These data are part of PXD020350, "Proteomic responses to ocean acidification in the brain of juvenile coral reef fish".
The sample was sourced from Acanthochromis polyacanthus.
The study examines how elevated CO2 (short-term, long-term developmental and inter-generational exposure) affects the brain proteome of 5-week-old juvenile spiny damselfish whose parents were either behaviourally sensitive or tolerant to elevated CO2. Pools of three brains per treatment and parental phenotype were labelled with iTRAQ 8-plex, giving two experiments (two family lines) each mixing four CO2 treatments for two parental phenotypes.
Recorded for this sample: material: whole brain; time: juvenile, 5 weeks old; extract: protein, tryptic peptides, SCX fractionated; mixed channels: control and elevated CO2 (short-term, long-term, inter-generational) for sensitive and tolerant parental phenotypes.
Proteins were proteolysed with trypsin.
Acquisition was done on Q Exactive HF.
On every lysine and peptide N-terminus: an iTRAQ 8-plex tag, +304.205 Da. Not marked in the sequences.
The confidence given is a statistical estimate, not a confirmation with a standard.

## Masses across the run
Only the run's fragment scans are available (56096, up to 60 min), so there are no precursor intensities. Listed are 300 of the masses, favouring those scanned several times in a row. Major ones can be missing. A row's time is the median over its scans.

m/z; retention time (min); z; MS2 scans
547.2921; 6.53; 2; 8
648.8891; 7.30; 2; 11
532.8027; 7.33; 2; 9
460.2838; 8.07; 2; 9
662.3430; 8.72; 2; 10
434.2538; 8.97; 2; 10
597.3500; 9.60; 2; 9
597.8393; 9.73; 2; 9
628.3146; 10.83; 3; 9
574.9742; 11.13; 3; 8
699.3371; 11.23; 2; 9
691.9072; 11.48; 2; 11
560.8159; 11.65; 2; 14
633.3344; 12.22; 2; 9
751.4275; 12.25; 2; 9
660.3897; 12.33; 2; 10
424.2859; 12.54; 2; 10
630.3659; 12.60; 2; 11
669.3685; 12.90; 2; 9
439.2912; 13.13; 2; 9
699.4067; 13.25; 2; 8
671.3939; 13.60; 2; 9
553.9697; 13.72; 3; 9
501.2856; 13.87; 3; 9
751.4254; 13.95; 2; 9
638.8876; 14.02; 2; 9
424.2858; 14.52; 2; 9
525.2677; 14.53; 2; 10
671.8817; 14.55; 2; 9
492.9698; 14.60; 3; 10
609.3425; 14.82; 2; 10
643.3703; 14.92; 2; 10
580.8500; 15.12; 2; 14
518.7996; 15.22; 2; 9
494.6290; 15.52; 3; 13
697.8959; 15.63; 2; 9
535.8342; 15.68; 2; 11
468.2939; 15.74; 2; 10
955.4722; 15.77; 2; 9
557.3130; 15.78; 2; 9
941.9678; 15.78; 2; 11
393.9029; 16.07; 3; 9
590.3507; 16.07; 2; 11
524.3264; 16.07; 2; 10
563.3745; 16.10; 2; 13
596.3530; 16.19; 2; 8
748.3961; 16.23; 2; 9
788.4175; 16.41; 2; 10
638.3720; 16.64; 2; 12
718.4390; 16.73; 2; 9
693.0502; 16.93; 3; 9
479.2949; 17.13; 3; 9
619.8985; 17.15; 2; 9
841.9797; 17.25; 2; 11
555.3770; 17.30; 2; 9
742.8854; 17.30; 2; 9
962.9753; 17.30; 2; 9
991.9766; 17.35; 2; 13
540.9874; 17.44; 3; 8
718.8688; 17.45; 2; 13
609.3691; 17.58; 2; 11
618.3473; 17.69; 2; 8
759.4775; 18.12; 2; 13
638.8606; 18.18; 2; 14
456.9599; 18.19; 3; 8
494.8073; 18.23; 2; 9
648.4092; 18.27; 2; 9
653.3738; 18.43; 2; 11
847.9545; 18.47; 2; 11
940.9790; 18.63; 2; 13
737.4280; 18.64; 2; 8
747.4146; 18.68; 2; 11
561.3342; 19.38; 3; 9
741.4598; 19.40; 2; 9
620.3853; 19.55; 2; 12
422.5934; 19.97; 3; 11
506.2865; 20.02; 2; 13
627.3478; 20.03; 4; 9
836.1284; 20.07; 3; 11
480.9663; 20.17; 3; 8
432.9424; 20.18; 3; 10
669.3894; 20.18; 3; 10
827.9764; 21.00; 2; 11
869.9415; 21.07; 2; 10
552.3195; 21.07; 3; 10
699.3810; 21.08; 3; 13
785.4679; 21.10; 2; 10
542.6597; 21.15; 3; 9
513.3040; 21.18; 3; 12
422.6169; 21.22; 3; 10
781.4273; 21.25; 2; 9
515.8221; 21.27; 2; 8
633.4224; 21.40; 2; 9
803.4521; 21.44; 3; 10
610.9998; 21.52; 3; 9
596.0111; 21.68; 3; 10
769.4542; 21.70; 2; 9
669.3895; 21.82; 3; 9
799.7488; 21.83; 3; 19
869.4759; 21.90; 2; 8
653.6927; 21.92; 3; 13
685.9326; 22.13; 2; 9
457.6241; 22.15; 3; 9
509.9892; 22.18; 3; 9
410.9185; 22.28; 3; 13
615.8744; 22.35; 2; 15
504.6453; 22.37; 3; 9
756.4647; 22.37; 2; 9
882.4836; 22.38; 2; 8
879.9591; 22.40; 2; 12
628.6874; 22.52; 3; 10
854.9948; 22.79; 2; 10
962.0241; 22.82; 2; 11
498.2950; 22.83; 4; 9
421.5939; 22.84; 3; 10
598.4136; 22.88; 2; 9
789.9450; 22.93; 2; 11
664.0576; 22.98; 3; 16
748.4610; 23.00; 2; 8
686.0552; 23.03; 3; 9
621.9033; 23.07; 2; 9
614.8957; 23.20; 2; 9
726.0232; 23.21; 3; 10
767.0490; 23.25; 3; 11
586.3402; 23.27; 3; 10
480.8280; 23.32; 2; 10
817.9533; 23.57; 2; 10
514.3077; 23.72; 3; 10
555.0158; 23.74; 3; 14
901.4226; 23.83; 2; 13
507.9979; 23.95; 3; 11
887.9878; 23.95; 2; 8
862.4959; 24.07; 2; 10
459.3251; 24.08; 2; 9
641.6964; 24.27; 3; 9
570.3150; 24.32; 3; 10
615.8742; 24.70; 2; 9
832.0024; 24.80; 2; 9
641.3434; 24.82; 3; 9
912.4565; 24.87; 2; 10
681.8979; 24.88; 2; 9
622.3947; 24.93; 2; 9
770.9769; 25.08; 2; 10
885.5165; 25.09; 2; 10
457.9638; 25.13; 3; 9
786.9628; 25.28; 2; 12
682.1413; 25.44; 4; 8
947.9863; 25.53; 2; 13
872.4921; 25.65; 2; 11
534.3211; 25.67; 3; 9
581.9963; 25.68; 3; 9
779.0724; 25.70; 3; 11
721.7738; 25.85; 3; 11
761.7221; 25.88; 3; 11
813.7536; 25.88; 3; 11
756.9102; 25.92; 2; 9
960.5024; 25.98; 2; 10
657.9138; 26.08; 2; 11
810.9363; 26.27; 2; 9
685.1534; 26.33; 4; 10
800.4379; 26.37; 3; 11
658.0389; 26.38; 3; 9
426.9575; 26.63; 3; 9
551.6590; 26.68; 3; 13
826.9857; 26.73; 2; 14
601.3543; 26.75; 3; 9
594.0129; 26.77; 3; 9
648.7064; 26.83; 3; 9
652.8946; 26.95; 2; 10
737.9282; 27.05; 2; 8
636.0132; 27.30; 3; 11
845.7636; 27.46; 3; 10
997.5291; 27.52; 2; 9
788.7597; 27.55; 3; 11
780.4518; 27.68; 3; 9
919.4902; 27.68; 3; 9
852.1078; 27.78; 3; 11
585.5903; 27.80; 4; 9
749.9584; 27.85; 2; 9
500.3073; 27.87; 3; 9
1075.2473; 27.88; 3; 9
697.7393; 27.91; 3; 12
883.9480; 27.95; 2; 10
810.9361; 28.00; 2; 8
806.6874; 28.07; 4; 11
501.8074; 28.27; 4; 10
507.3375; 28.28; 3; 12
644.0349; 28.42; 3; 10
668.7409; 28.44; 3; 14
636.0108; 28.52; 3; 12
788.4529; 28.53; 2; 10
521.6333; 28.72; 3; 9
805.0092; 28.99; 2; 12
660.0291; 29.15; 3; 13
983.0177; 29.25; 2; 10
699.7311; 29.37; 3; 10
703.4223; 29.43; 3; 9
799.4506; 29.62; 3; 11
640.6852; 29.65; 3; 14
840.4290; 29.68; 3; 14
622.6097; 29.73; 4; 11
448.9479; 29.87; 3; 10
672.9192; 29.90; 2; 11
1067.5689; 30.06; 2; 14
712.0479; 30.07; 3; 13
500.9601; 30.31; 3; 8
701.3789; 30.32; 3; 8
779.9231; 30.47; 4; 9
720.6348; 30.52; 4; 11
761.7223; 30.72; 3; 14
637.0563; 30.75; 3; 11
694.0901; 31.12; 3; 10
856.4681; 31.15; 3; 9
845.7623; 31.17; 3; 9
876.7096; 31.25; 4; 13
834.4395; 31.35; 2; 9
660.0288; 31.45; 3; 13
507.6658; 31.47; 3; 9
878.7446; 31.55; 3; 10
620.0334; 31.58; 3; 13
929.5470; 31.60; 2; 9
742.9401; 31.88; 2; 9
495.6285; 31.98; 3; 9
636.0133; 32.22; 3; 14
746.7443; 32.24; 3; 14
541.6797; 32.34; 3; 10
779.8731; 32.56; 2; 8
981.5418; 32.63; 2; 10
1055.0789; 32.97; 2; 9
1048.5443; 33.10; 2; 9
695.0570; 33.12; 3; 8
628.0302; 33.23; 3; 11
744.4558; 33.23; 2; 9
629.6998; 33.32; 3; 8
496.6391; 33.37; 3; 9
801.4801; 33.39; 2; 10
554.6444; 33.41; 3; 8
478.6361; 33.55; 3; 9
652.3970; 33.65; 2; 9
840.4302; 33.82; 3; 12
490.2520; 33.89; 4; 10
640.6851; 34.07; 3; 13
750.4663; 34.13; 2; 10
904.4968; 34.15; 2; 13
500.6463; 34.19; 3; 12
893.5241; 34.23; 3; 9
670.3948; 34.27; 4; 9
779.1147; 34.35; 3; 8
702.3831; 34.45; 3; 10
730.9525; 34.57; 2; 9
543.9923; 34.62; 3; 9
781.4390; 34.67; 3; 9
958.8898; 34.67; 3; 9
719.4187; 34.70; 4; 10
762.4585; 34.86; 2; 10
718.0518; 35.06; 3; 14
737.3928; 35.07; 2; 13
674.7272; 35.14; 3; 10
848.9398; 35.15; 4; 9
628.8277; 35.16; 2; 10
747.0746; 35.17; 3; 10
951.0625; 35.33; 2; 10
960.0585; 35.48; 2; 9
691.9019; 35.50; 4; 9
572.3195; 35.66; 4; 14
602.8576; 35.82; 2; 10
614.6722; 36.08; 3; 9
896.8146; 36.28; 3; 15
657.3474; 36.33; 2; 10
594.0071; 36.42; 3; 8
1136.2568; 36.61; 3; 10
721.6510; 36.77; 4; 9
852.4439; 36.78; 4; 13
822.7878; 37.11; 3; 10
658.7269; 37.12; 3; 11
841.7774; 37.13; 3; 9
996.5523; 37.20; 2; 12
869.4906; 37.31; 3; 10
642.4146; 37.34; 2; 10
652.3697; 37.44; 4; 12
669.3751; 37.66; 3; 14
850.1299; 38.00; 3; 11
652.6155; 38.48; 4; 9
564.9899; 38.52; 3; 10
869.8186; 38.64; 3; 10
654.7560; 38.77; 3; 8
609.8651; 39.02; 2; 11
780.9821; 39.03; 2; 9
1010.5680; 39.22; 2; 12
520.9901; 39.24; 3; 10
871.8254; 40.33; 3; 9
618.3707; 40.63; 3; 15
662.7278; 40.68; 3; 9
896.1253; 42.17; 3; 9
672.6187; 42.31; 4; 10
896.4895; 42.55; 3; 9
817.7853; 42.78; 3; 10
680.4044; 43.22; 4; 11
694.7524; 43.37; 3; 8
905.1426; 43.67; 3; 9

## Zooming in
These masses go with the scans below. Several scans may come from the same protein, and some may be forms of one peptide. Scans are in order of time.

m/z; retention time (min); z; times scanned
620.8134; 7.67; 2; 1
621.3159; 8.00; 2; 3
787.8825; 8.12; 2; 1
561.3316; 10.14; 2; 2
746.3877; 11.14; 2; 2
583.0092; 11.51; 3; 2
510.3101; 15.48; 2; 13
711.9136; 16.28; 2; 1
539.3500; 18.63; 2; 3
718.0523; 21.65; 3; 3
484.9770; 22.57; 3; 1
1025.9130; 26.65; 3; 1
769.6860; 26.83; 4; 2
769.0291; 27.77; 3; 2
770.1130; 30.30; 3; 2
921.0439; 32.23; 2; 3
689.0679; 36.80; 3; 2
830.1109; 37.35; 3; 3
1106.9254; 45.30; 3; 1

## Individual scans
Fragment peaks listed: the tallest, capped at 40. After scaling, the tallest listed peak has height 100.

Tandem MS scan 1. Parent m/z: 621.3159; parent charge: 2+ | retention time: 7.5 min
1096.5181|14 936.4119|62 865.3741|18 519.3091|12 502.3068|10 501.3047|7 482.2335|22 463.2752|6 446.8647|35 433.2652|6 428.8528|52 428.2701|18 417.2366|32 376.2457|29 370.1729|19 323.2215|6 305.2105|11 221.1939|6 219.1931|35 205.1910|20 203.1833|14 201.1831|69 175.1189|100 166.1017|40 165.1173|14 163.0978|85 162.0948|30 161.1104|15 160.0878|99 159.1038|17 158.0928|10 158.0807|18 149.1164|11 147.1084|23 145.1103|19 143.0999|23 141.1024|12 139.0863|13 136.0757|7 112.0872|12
Rank 1: no reliable match

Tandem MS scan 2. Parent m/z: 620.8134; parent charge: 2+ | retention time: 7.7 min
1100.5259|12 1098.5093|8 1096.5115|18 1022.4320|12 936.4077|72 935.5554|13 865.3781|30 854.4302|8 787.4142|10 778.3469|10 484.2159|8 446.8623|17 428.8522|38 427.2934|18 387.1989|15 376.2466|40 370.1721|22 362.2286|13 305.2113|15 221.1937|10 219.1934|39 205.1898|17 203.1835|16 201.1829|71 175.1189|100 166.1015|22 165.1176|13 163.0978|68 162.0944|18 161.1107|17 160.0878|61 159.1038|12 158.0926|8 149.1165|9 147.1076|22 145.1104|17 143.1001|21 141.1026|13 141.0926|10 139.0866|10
Rank 1: ASYNNPDR (almost certain)
Marked peaks: y1 at 175.12, y3 at 387.20, y6 at 778.35, y7 at 865.38, b1 at 376.25, b5 at 854.43, y1-NH3 at 158.09, y3-NH3 at 370.17, y4-NH3 at 484.22, whole tag at 305.21

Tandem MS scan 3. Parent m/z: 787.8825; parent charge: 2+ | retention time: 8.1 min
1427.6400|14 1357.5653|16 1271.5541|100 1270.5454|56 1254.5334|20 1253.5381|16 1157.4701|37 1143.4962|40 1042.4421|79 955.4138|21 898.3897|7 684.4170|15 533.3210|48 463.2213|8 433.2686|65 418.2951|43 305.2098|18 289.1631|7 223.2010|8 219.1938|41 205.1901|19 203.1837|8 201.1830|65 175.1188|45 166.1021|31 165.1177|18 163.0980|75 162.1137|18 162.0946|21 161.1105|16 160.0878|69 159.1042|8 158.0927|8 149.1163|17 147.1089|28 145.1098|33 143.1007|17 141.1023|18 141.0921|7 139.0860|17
Rank 1: LDSSGSSSSSGSGR (highly likely)
Marked peaks: y1 at 175.12, y5 at 463.22, y11 at 955.41, y12 at 1042.44, y13 at 1157.47, b1 at 418.30, b2 at 533.32, y1-NH3 at 158.09, whole tag at 305.21

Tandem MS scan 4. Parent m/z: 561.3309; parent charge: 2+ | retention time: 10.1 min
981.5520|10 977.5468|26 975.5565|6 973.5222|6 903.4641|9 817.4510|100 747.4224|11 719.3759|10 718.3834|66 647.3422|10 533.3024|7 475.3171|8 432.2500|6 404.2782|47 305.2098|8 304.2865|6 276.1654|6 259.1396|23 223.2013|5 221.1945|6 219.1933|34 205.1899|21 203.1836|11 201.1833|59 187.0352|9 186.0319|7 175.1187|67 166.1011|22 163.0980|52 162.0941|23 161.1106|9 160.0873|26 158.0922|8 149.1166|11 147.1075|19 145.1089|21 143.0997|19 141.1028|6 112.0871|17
Rank 1: VANTGVTR (almost certain)
Marked peaks: y1 at 175.12, y2 at 276.17, y4 at 432.25, y5 at 533.30, y6 at 647.34, y7 at 718.38, b1 at 404.28, b2 at 475.32, b5 at 747.42, y1-NH3 at 158.09, y2-NH3 at 259.14, imm. R-NH3 at 112.09, whole tag at 305.21

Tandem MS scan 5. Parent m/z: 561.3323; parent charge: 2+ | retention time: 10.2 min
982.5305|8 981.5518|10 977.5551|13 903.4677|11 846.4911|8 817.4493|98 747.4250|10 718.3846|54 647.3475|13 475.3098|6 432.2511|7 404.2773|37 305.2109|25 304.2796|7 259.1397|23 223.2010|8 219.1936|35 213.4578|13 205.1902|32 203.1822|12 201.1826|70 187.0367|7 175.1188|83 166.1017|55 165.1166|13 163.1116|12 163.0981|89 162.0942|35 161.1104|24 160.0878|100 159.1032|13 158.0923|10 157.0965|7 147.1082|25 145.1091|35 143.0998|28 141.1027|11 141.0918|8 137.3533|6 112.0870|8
The same precursor as scan 4 and at about the same time. Shared peaks include scan 4's b1, b2, b5, y1, y4, y6 and y7.
Rank 1: VANTGVTR (almost certain)
Marked peaks: y1 at 175.12, y4 at 432.25, y6 at 647.35, y7 at 718.38, b1 at 404.28, b2 at 475.31, b5 at 747.43, b6 at 846.49, y1-NH3 at 158.09, y2-NH3 at 259.14, imm. R-NH3 at 112.09, whole tag at 305.21

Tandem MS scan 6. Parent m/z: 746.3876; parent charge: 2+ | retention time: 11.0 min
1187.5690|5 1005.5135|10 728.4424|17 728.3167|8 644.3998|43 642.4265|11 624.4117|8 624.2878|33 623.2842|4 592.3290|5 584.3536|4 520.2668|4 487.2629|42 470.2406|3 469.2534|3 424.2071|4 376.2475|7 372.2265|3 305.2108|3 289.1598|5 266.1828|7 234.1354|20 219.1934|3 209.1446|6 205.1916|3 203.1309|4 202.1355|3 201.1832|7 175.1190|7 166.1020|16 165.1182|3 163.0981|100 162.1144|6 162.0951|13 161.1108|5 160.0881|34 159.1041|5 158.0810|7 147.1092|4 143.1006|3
Rank 1: ATDQAVDPSQR (highly likely)
Marked peaks: y1 at 175.12, y4 at 487.26, b1 at 376.25, b3 at 592.33, b7 at 1005.51, y4-H2O at 469.25, y4-NH3 at 470.24, whole tag at 305.21

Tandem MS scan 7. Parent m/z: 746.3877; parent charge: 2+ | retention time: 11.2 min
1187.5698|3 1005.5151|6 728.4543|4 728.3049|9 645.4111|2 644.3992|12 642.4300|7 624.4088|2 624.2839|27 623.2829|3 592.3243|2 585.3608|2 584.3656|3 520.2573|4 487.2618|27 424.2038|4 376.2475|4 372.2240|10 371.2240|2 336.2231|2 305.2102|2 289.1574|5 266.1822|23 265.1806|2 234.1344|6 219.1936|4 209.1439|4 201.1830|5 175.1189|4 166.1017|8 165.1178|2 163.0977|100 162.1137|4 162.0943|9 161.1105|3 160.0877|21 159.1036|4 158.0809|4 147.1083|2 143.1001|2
Same precursor as scan 6 and at about the same time. Recurring here: that scan's b1, b3, b7, y1 and y4.
Rank 1: ATDQAVDPSQR (highly likely)
Marked peaks: y1 at 175.12, y4 at 487.26, b1 at 376.25, b3 at 592.32, b7 at 1005.52, whole tag at 305.21

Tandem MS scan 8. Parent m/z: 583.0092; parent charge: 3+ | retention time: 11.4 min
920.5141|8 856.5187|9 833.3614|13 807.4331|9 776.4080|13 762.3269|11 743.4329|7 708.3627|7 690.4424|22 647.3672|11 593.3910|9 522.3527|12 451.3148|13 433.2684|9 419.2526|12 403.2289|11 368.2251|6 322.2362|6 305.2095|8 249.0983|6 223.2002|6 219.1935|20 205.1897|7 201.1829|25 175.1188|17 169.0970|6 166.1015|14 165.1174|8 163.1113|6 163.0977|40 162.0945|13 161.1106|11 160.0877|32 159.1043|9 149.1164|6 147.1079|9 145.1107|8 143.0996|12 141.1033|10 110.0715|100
Rank 1: QM(+15.99)QVLHPAAK (almost certain)
Marked peaks: y1 at 451.31, y2 at 522.35, y3 at 593.39, y4 at 690.44, b1 at 433.27, b3 at 708.36, b4 at 807.43, b5 at 920.51, b4-CH4SO at 743.43, b5-CH4SO at 856.52, imm. H at 110.07, whole tag at 305.21

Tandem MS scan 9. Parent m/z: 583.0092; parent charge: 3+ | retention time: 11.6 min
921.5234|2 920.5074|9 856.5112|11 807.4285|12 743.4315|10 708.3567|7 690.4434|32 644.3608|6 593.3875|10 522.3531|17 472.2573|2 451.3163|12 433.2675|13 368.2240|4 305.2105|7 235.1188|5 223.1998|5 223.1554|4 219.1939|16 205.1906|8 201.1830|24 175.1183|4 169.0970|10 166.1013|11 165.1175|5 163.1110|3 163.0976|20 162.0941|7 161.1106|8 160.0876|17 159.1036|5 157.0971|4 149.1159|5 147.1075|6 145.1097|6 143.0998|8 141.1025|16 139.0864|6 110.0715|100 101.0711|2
Same precursor as scan 8 and at about the same time. Shared peaks include scan 8's b1, b3, b4, b5, y1, y2, y3 and y4.
Rank 1: QM(+15.99)QVLHPAAK (almost certain)
Marked peaks: y1 at 451.32, y2 at 522.35, y3 at 593.39, y4 at 690.44, b1 at 433.27, b3 at 708.36, b4 at 807.43, b5 at 920.51, b3-CH4SO at 644.36, b4-CH4SO at 743.43, b5-CH4SO at 856.51, int PA-CO at 141.10, int PA at 169.10, int HP at 235.12, imm. Q at 101.07, imm. H at 110.07, whole tag at 305.21

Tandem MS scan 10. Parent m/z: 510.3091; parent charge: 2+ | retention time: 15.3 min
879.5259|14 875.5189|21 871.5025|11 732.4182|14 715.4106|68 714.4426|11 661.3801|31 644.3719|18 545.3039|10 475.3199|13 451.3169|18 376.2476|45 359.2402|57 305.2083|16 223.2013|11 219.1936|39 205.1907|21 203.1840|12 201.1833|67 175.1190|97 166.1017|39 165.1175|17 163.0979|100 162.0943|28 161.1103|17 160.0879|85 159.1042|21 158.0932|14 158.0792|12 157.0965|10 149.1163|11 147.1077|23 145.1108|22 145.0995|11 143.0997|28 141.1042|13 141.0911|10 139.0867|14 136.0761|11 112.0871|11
Rank 1: AVADAIR (more likely than not); AVADALR (less likely)
Mass alone cannot separate the I and L versions.
Marked peaks, taking the likeliest candidate: y1 at 175.12, y3 at 359.24, y5 at 545.30, y6 at 644.37, b1 at 376.25, b2 at 475.32, b4 at 661.38, b5 at 732.42, y1-NH3 at 158.09, imm. R-NH3 at 112.09

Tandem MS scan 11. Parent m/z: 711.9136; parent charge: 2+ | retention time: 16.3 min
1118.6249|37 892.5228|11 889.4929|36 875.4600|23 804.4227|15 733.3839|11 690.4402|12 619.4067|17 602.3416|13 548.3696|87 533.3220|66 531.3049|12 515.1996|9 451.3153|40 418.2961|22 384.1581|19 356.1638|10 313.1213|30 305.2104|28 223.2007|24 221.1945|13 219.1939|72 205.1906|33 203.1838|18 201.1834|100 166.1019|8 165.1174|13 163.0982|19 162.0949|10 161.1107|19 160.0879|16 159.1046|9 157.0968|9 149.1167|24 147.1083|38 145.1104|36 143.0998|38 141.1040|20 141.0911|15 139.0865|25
Rank 1: PEAMAAPK (almost certain)
Marked peaks: y1 at 451.32, y2 at 548.37, y3 at 619.41, y4 at 690.44, y6 at 892.52, b2 at 531.30, b3 at 602.34, b4 at 733.38, b5 at 804.42, b6 at 875.46, whole tag at 305.21

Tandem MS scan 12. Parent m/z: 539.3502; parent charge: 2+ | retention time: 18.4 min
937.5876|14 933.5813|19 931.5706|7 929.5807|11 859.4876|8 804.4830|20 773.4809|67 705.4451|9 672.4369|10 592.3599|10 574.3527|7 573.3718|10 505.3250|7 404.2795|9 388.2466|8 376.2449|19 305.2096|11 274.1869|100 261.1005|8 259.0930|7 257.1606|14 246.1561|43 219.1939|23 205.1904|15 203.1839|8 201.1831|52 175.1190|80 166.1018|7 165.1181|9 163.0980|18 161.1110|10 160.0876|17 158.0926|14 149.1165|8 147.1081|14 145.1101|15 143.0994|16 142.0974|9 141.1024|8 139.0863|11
Rank 1: TVSIVVR (almost certain)
Marked peaks: y1 at 175.12, y2 at 274.19, y5 at 573.37, y6 at 672.44, b2 at 505.33, b3 at 592.36, b4 at 705.45, y1-NH3 at 158.09, y2-NH3 at 257.16, b3-H2O at 574.35, whole tag at 305.21

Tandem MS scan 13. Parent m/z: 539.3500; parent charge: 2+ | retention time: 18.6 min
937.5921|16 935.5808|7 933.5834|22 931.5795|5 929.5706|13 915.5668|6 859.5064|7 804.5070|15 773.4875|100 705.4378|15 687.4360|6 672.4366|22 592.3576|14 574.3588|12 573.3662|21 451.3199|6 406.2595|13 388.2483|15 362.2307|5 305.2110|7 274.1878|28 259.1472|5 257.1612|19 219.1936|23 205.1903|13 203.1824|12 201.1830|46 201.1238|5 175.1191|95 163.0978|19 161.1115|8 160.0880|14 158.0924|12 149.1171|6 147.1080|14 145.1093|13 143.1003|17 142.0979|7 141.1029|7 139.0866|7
Same precursor as scan 12 and at about the same time. The peaks in common include that scan's b3, b4, y1, y2, y5 and y6.
Rank 1: TVSIVVR (almost certain)
Marked peaks: y1 at 175.12, y2 at 274.19, y5 at 573.37, y6 at 672.44, b1 at 406.26, b3 at 592.36, b4 at 705.44, b5 at 804.51, y1-NH3 at 158.09, y2-NH3 at 257.16, b3-H2O at 574.36, b4-H2O at 687.44, whole tag at 305.21

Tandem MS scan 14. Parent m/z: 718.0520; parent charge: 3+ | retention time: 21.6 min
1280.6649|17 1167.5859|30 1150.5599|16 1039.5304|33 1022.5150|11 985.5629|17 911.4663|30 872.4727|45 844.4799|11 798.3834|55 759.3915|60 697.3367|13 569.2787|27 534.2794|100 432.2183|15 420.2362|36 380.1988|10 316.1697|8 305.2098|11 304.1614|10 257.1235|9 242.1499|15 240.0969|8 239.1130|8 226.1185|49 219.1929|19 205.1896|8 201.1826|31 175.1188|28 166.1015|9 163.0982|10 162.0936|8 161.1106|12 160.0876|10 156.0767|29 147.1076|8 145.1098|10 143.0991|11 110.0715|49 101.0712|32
Rank 1: DNPQLLQQITQHQER (almost certain)
Marked peaks: y1 at 175.12, y2 at 304.16, y3 at 432.22, y4 at 569.28, y5 at 697.34, y6 at 798.38, y7 at 911.47, y8 at 1039.53, y9 at 1167.59, y10 at 1280.66, b1 at 420.24, b2 at 534.28, b4 at 759.39, b5 at 872.47, b6 at 985.56, y9-NH3 at 1150.56, a5 at 844.48, int PQ at 226.12, int QL at 242.15, int QQ at 257.12, imm. Q at 101.07, imm. H at 110.07, whole tag at 305.21

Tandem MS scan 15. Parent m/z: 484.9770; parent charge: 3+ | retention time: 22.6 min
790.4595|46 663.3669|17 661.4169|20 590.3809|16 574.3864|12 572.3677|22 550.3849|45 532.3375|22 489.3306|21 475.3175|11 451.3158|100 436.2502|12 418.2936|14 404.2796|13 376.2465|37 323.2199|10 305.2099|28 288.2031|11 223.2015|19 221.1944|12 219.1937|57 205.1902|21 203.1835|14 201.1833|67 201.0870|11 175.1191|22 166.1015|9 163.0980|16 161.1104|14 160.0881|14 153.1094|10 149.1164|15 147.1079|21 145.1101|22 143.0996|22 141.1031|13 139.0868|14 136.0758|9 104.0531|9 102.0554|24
Rank 1: ALTAEIVK (almost certain)
Marked peaks: y1 at 451.32, y2 at 550.38, b1 at 376.25, b2 at 489.33, b3 at 590.38, b4 at 661.42, b5 at 790.46, b3-H2O at 572.37, imm. E at 102.06, whole tag at 305.21

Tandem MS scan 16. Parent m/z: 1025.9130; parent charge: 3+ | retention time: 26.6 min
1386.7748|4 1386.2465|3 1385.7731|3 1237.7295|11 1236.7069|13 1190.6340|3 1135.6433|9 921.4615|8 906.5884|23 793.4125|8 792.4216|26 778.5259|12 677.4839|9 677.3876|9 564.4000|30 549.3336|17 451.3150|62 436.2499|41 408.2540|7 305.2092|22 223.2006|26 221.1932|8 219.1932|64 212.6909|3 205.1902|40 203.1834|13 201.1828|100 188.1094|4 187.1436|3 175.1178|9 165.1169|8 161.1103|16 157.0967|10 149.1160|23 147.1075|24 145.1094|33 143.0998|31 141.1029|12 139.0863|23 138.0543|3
Rank 1: MIQDEKGDVTITNDGATILK with an M+1 precursor (almost certain)
Marked peaks: y1 at 451.32, y2 at 564.40, y3 at 677.48, y4 at 778.53, y6 at 906.59, y8 at 1135.64, y9 at 1236.71, b1 at 436.25, b2 at 549.33, b3 at 677.39, b4 at 792.42, b5 at 921.46, a1 at 408.25, whole tag at 305.21

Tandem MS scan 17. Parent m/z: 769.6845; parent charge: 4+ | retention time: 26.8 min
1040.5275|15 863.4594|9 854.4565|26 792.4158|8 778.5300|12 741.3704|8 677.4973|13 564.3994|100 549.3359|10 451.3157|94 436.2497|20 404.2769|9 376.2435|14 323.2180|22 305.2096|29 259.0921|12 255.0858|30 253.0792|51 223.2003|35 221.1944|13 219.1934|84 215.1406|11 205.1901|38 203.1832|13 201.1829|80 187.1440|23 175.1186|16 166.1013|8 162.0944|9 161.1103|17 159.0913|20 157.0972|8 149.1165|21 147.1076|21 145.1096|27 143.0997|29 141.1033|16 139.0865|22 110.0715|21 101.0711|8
Rank 1: MIQDEKGDVTITNDGATILK with an M+1 precursor (highly likely); MIQDEKGDVTITN(+0.98)DGATILK (less likely)
The 1 Da shift has two readings: isotope or deamidation.
Marked peaks, taking the likeliest candidate: y1 at 451.32, y2 at 564.40, y4 at 778.53, b1 at 436.25, b2 at 549.34, b4 at 792.42, b10(2+) at 863.46, b10-H2O(2+) at 854.46, imm. Q at 101.07, whole tag at 305.21

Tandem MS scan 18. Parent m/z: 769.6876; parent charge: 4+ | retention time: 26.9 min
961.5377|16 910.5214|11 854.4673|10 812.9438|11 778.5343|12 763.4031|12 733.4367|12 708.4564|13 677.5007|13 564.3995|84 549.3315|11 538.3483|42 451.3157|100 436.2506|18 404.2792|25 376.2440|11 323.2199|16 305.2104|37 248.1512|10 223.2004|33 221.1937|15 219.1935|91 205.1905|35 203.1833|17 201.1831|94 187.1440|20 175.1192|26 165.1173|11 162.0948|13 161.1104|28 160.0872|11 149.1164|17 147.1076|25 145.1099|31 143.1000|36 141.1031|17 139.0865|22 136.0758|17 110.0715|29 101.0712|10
Rank 1: MIQDEKGDVTITNDGATILK with an M+1 precursor (highly likely)
Marked peaks: y1 at 451.32, y2 at 564.40, y4 at 778.53, b1 at 436.25, b2 at 549.33, b8(2+) at 763.40, b9(2+) at 812.94, b10-H2O(2+) at 854.47, b12-H2O(2+) at 961.54, imm. Q at 101.07, whole tag at 305.21

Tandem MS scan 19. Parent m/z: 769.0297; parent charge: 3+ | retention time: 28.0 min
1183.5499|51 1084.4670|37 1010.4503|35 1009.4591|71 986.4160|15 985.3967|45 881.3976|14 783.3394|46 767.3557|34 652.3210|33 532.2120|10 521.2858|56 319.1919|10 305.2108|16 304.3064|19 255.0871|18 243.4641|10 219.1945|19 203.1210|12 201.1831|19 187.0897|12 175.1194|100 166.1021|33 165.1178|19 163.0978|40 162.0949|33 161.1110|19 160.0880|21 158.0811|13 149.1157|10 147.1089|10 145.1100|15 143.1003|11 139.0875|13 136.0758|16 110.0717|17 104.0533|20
Rank 1: TDMDNQIVVSDYAQMDR (almost certain)
Marked peaks: y1 at 175.12, y6 at 783.34, y8 at 985.40, y9 at 1084.47, y10 at 1183.55, b2 at 521.29, b3 at 652.32, b4 at 767.36, b5 at 881.40, b6 at 1009.46, y4-NH3 at 532.21, imm. M at 104.05, imm. Y at 136.08, whole tag at 305.21

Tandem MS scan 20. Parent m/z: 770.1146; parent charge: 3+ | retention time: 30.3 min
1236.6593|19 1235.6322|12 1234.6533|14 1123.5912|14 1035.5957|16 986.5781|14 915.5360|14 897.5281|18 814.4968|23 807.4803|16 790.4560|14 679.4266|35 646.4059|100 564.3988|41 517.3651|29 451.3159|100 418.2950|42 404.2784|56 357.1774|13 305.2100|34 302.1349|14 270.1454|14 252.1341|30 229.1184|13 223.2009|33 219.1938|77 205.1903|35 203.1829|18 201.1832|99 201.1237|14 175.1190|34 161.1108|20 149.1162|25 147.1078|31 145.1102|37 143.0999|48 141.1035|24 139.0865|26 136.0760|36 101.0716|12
Rank 1: VIEPATATSVDLQDIK (almost certain)
Marked peaks: y1 at 451.32, y2 at 564.40, y3 at 679.43, y4 at 807.48, y6 at 1035.60, b1 at 404.28, b2 at 517.37, b3 at 646.41, b5 at 814.50, b6 at 915.54, b7 at 986.58, y4-NH3 at 790.46, b6-H2O at 897.53, int PAT-H2O at 252.13, int PAT at 270.15, int SVD at 302.13, int DLQ at 357.18, imm. Q at 101.07, whole tag at 305.21

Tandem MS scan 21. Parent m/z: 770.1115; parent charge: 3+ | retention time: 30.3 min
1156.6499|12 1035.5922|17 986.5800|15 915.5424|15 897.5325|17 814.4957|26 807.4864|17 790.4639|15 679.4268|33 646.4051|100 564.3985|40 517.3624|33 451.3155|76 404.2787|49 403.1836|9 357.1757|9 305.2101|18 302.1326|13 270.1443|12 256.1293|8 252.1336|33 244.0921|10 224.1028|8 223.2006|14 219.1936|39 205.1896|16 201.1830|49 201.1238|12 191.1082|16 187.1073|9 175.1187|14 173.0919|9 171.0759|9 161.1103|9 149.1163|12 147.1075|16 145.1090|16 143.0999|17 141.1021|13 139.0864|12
The same precursor as scan 20 and at about the same time. Recurring here: that scan's b5, b6, b7, y1, y2, y3, y4 and y6.
Rank 1: VIEPATATSVDLQDIK (almost certain)
Marked peaks: y1 at 451.32, y2 at 564.40, y3 at 679.43, y4 at 807.49, y6 at 1035.59, b1 at 404.28, b2 at 517.36, b3 at 646.41, b5 at 814.50, b6 at 915.54, b7 at 986.58, y4-NH3 at 790.46, b6-H2O at 897.53, b9-H2O at 1156.65, int AT at 173.09, int SV at 187.11, int QD at 244.09, int PAT-H2O at 252.13, int PAT at 270.14, int SVD at 302.13, int DLQ at 357.18, int TSVD at 403.18, whole tag at 305.21

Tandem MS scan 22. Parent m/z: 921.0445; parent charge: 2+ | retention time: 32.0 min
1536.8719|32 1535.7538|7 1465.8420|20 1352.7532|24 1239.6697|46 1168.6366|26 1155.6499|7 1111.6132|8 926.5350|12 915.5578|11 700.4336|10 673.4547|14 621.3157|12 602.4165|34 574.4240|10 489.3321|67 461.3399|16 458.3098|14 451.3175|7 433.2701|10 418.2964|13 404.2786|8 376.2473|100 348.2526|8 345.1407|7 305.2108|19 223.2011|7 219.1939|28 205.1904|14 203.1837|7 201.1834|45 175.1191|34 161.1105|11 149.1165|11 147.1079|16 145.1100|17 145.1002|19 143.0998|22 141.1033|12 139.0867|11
Rank 1: ALIAGGGAPEIELAVR (almost certain)
Marked peaks: y1 at 175.12, y4 at 458.31, y6 at 700.43, y8 at 926.54, y11 at 1111.61, y12 at 1168.64, y13 at 1239.67, y14 at 1352.75, y15 at 1465.84, b1 at 376.25, b2 at 489.33, b3 at 602.42, b4 at 673.45, b8 at 915.56, a1 at 348.25, a2 at 461.34, a3 at 574.42, whole tag at 305.21

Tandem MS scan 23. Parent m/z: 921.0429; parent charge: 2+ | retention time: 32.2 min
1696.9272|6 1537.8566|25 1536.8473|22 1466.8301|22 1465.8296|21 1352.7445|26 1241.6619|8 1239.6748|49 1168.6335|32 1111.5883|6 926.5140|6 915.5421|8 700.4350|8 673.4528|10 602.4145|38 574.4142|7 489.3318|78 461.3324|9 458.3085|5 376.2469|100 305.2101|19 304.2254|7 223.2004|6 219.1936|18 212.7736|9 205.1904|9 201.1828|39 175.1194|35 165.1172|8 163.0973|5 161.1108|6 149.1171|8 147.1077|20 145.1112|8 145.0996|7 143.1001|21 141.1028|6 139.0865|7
Same precursor as scan 22 and at about the same time. Recurring here: that scan's y1, y4, y6, y8, y12, y13, y14 and y15.
Rank 1: ALIAGGGAPEIELAVR (almost certain)
Marked peaks: y1 at 175.12, y4 at 458.31, y6 at 700.44, y8 at 926.51, y12 at 1168.63, y13 at 1239.67, y14 at 1352.74, y15 at 1465.83, b1 at 376.25, b2 at 489.33, b3 at 602.41, b4 at 673.45, b8 at 915.54, a2 at 461.33, a3 at 574.41, whole tag at 305.21, y15 M+1 at 1466.83

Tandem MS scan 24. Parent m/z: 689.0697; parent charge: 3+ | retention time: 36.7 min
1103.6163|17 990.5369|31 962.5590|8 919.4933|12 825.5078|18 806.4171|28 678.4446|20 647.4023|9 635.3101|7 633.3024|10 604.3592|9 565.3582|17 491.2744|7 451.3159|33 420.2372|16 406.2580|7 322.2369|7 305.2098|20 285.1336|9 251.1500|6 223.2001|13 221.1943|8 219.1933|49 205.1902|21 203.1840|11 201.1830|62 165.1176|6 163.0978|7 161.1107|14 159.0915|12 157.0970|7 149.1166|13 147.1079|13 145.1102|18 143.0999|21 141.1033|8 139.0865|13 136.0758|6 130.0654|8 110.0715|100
Rank 1: DALSDLALHFLNK (almost certain)
Marked peaks: y1 at 451.32, y2 at 565.36, y3 at 678.44, y4 at 825.51, y5 at 962.56, b1 at 420.24, b2 at 491.27, b3 at 604.36, b5 at 806.42, b6 at 919.49, b7 at 990.54, b8 at 1103.62, int LH at 251.15, int HF at 285.13, imm. H at 110.07, whole tag at 305.21

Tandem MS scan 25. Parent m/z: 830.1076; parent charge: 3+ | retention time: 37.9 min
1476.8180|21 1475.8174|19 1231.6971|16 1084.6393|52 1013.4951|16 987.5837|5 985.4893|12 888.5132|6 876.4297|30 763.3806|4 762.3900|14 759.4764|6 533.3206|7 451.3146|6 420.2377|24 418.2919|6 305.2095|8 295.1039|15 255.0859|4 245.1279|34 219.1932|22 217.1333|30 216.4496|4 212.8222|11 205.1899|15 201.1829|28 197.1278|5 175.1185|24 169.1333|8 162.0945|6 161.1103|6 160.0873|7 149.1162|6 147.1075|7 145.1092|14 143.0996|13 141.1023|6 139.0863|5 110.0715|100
Rank 1: DINDNHPFFPVEVLTASIR (almost certain)
Marked peaks: y1 at 175.12, y7 at 759.48, y8 at 888.51, y9 at 987.58, y10 at 1084.64, y11 at 1231.70, y13 at 1475.82, b1 at 420.24, b2 at 533.32, b4 at 762.39, b5 at 876.43, b6 at 1013.50, int PV-CO at 169.13, int PV at 197.13, int PF-CO at 217.13, int PF at 245.13, imm. H at 110.07, whole tag at 305.21, y13 M+1 at 1476.82

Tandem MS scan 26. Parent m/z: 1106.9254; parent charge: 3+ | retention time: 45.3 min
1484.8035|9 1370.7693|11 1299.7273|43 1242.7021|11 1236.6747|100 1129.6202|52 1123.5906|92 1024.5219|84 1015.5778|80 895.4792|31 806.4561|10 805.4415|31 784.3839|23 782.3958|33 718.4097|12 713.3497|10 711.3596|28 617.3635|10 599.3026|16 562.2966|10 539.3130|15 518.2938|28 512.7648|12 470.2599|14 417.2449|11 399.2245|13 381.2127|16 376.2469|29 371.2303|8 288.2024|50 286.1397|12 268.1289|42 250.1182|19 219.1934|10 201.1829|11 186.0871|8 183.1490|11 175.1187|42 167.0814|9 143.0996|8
Rank 1: AYGDALEVIPSTLAENAGLNPISTVTELR (almost certain)
Marked peaks: y1 at 175.12, y2 at 288.20, y3 at 417.24, y4 at 518.29, y5 at 617.36, y6 at 718.41, y7 at 805.44, y9 at 1015.58, y10 at 1129.62, y11 at 1242.70, y12 at 1299.73, y13 at 1370.77, y14 at 1484.80, b1 at 376.25, b2 at 539.31, b4 at 711.36, b5 at 782.40, b6 at 895.48, b7 at 1024.52, b8 at 1123.59, b9 at 1236.67, int NA at 186.09, int PST-H2O at 268.13, int PST at 286.14, int IPST at 399.22, int PSTLA at 470.26, int PSTLAE at 599.30

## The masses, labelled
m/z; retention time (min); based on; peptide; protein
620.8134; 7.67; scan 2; ASYNNPDR; UV excision repair protein RAD23 (A0A3Q1ECZ9)
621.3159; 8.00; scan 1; unknown; -
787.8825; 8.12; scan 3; LDSSGSSSSSGSGR; Protocadherin-16 (A0A3Q1EDN5)
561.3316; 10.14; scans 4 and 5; VANTGVTR; T-complex protein 1 subunit delta (A0A3Q1EC66)
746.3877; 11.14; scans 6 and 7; ATDQAVDPSQR; Protocadherin-16 (A0A3Q1EDN5)
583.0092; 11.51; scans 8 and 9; QM(+15.99)QVLHPAAK; T-complex protein 1 subunit delta (A0A3Q1EC66)
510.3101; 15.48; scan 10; AVADAIR (I or L uncertain); T-complex protein 1 subunit delta (A0A3Q1EC66)
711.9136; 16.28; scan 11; PEAMAAPK; T-complex protein 1 subunit delta (A0A3Q1EC66)
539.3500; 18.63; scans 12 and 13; TVSIVVR; T-complex protein 1 subunit delta (A0A3Q1EC66)
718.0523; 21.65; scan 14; DNPQLLQQITQHQER; UV excision repair protein RAD23 (A0A3Q1ECZ9)
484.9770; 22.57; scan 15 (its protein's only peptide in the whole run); ALTAEIVK; LONP1 (rests on one peptide)
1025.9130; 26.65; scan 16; MIQDEKGDVTITNDGATILK with an M+1 precursor; T-complex protein 1 subunit delta (A0A3Q1EC66)
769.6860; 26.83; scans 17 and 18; MIQDEKGDVTITNDGATILK with an M+1 precursor; T-complex protein 1 subunit delta (A0A3Q1EC66)
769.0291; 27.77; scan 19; TDMDNQIVVSDYAQMDR; T-complex protein 1 subunit delta (A0A3Q1EC66)
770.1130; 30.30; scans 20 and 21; VIEPATATSVDLQDIK; T-complex protein 1 subunit delta (A0A3Q1EC66)
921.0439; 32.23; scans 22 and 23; ALIAGGGAPEIELAVR; T-complex protein 1 subunit delta (A0A3Q1EC66)
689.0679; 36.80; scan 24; DALSDLALHFLNK; T-complex protein 1 subunit delta (A0A3Q1EC66)
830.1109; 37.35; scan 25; DINDNHPFFPVEVLTASIR; Protocadherin-16 (A0A3Q1EDN5)
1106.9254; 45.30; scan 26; AYGDALEVIPSTLAENAGLNPISTVTELR; T-complex protein 1 subunit delta (A0A3Q1EC66)

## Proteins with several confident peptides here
- Scans 2 and 14: 2 peptides of UV excision repair protein RAD23 (A0A3Q1ECZ9). These scans cover residues 201-208 and 309-323 of its 401 residues.
- Scans 3, 6, 7 and 25: 3 peptides of Protocadherin-16 (A0A3Q1EDN5). These scans cover residues 1519-1529, 2692-2710 and 2864-2877 of its 3304 residues.
- Scans 4, 5, 8, 9, 10, 11, 12, 13, 16, 17, 18, 19, 20, 21, 22, 23, 24 and 26: 11 peptides of T-complex protein 1 subunit delta (A0A3Q1EC66). These scans cover residues 2-9, 40-46, 57-86, 191-206, 230-237, 255-271, 304-316, 382-388, 417-432 and 450-478 of its 536 residues.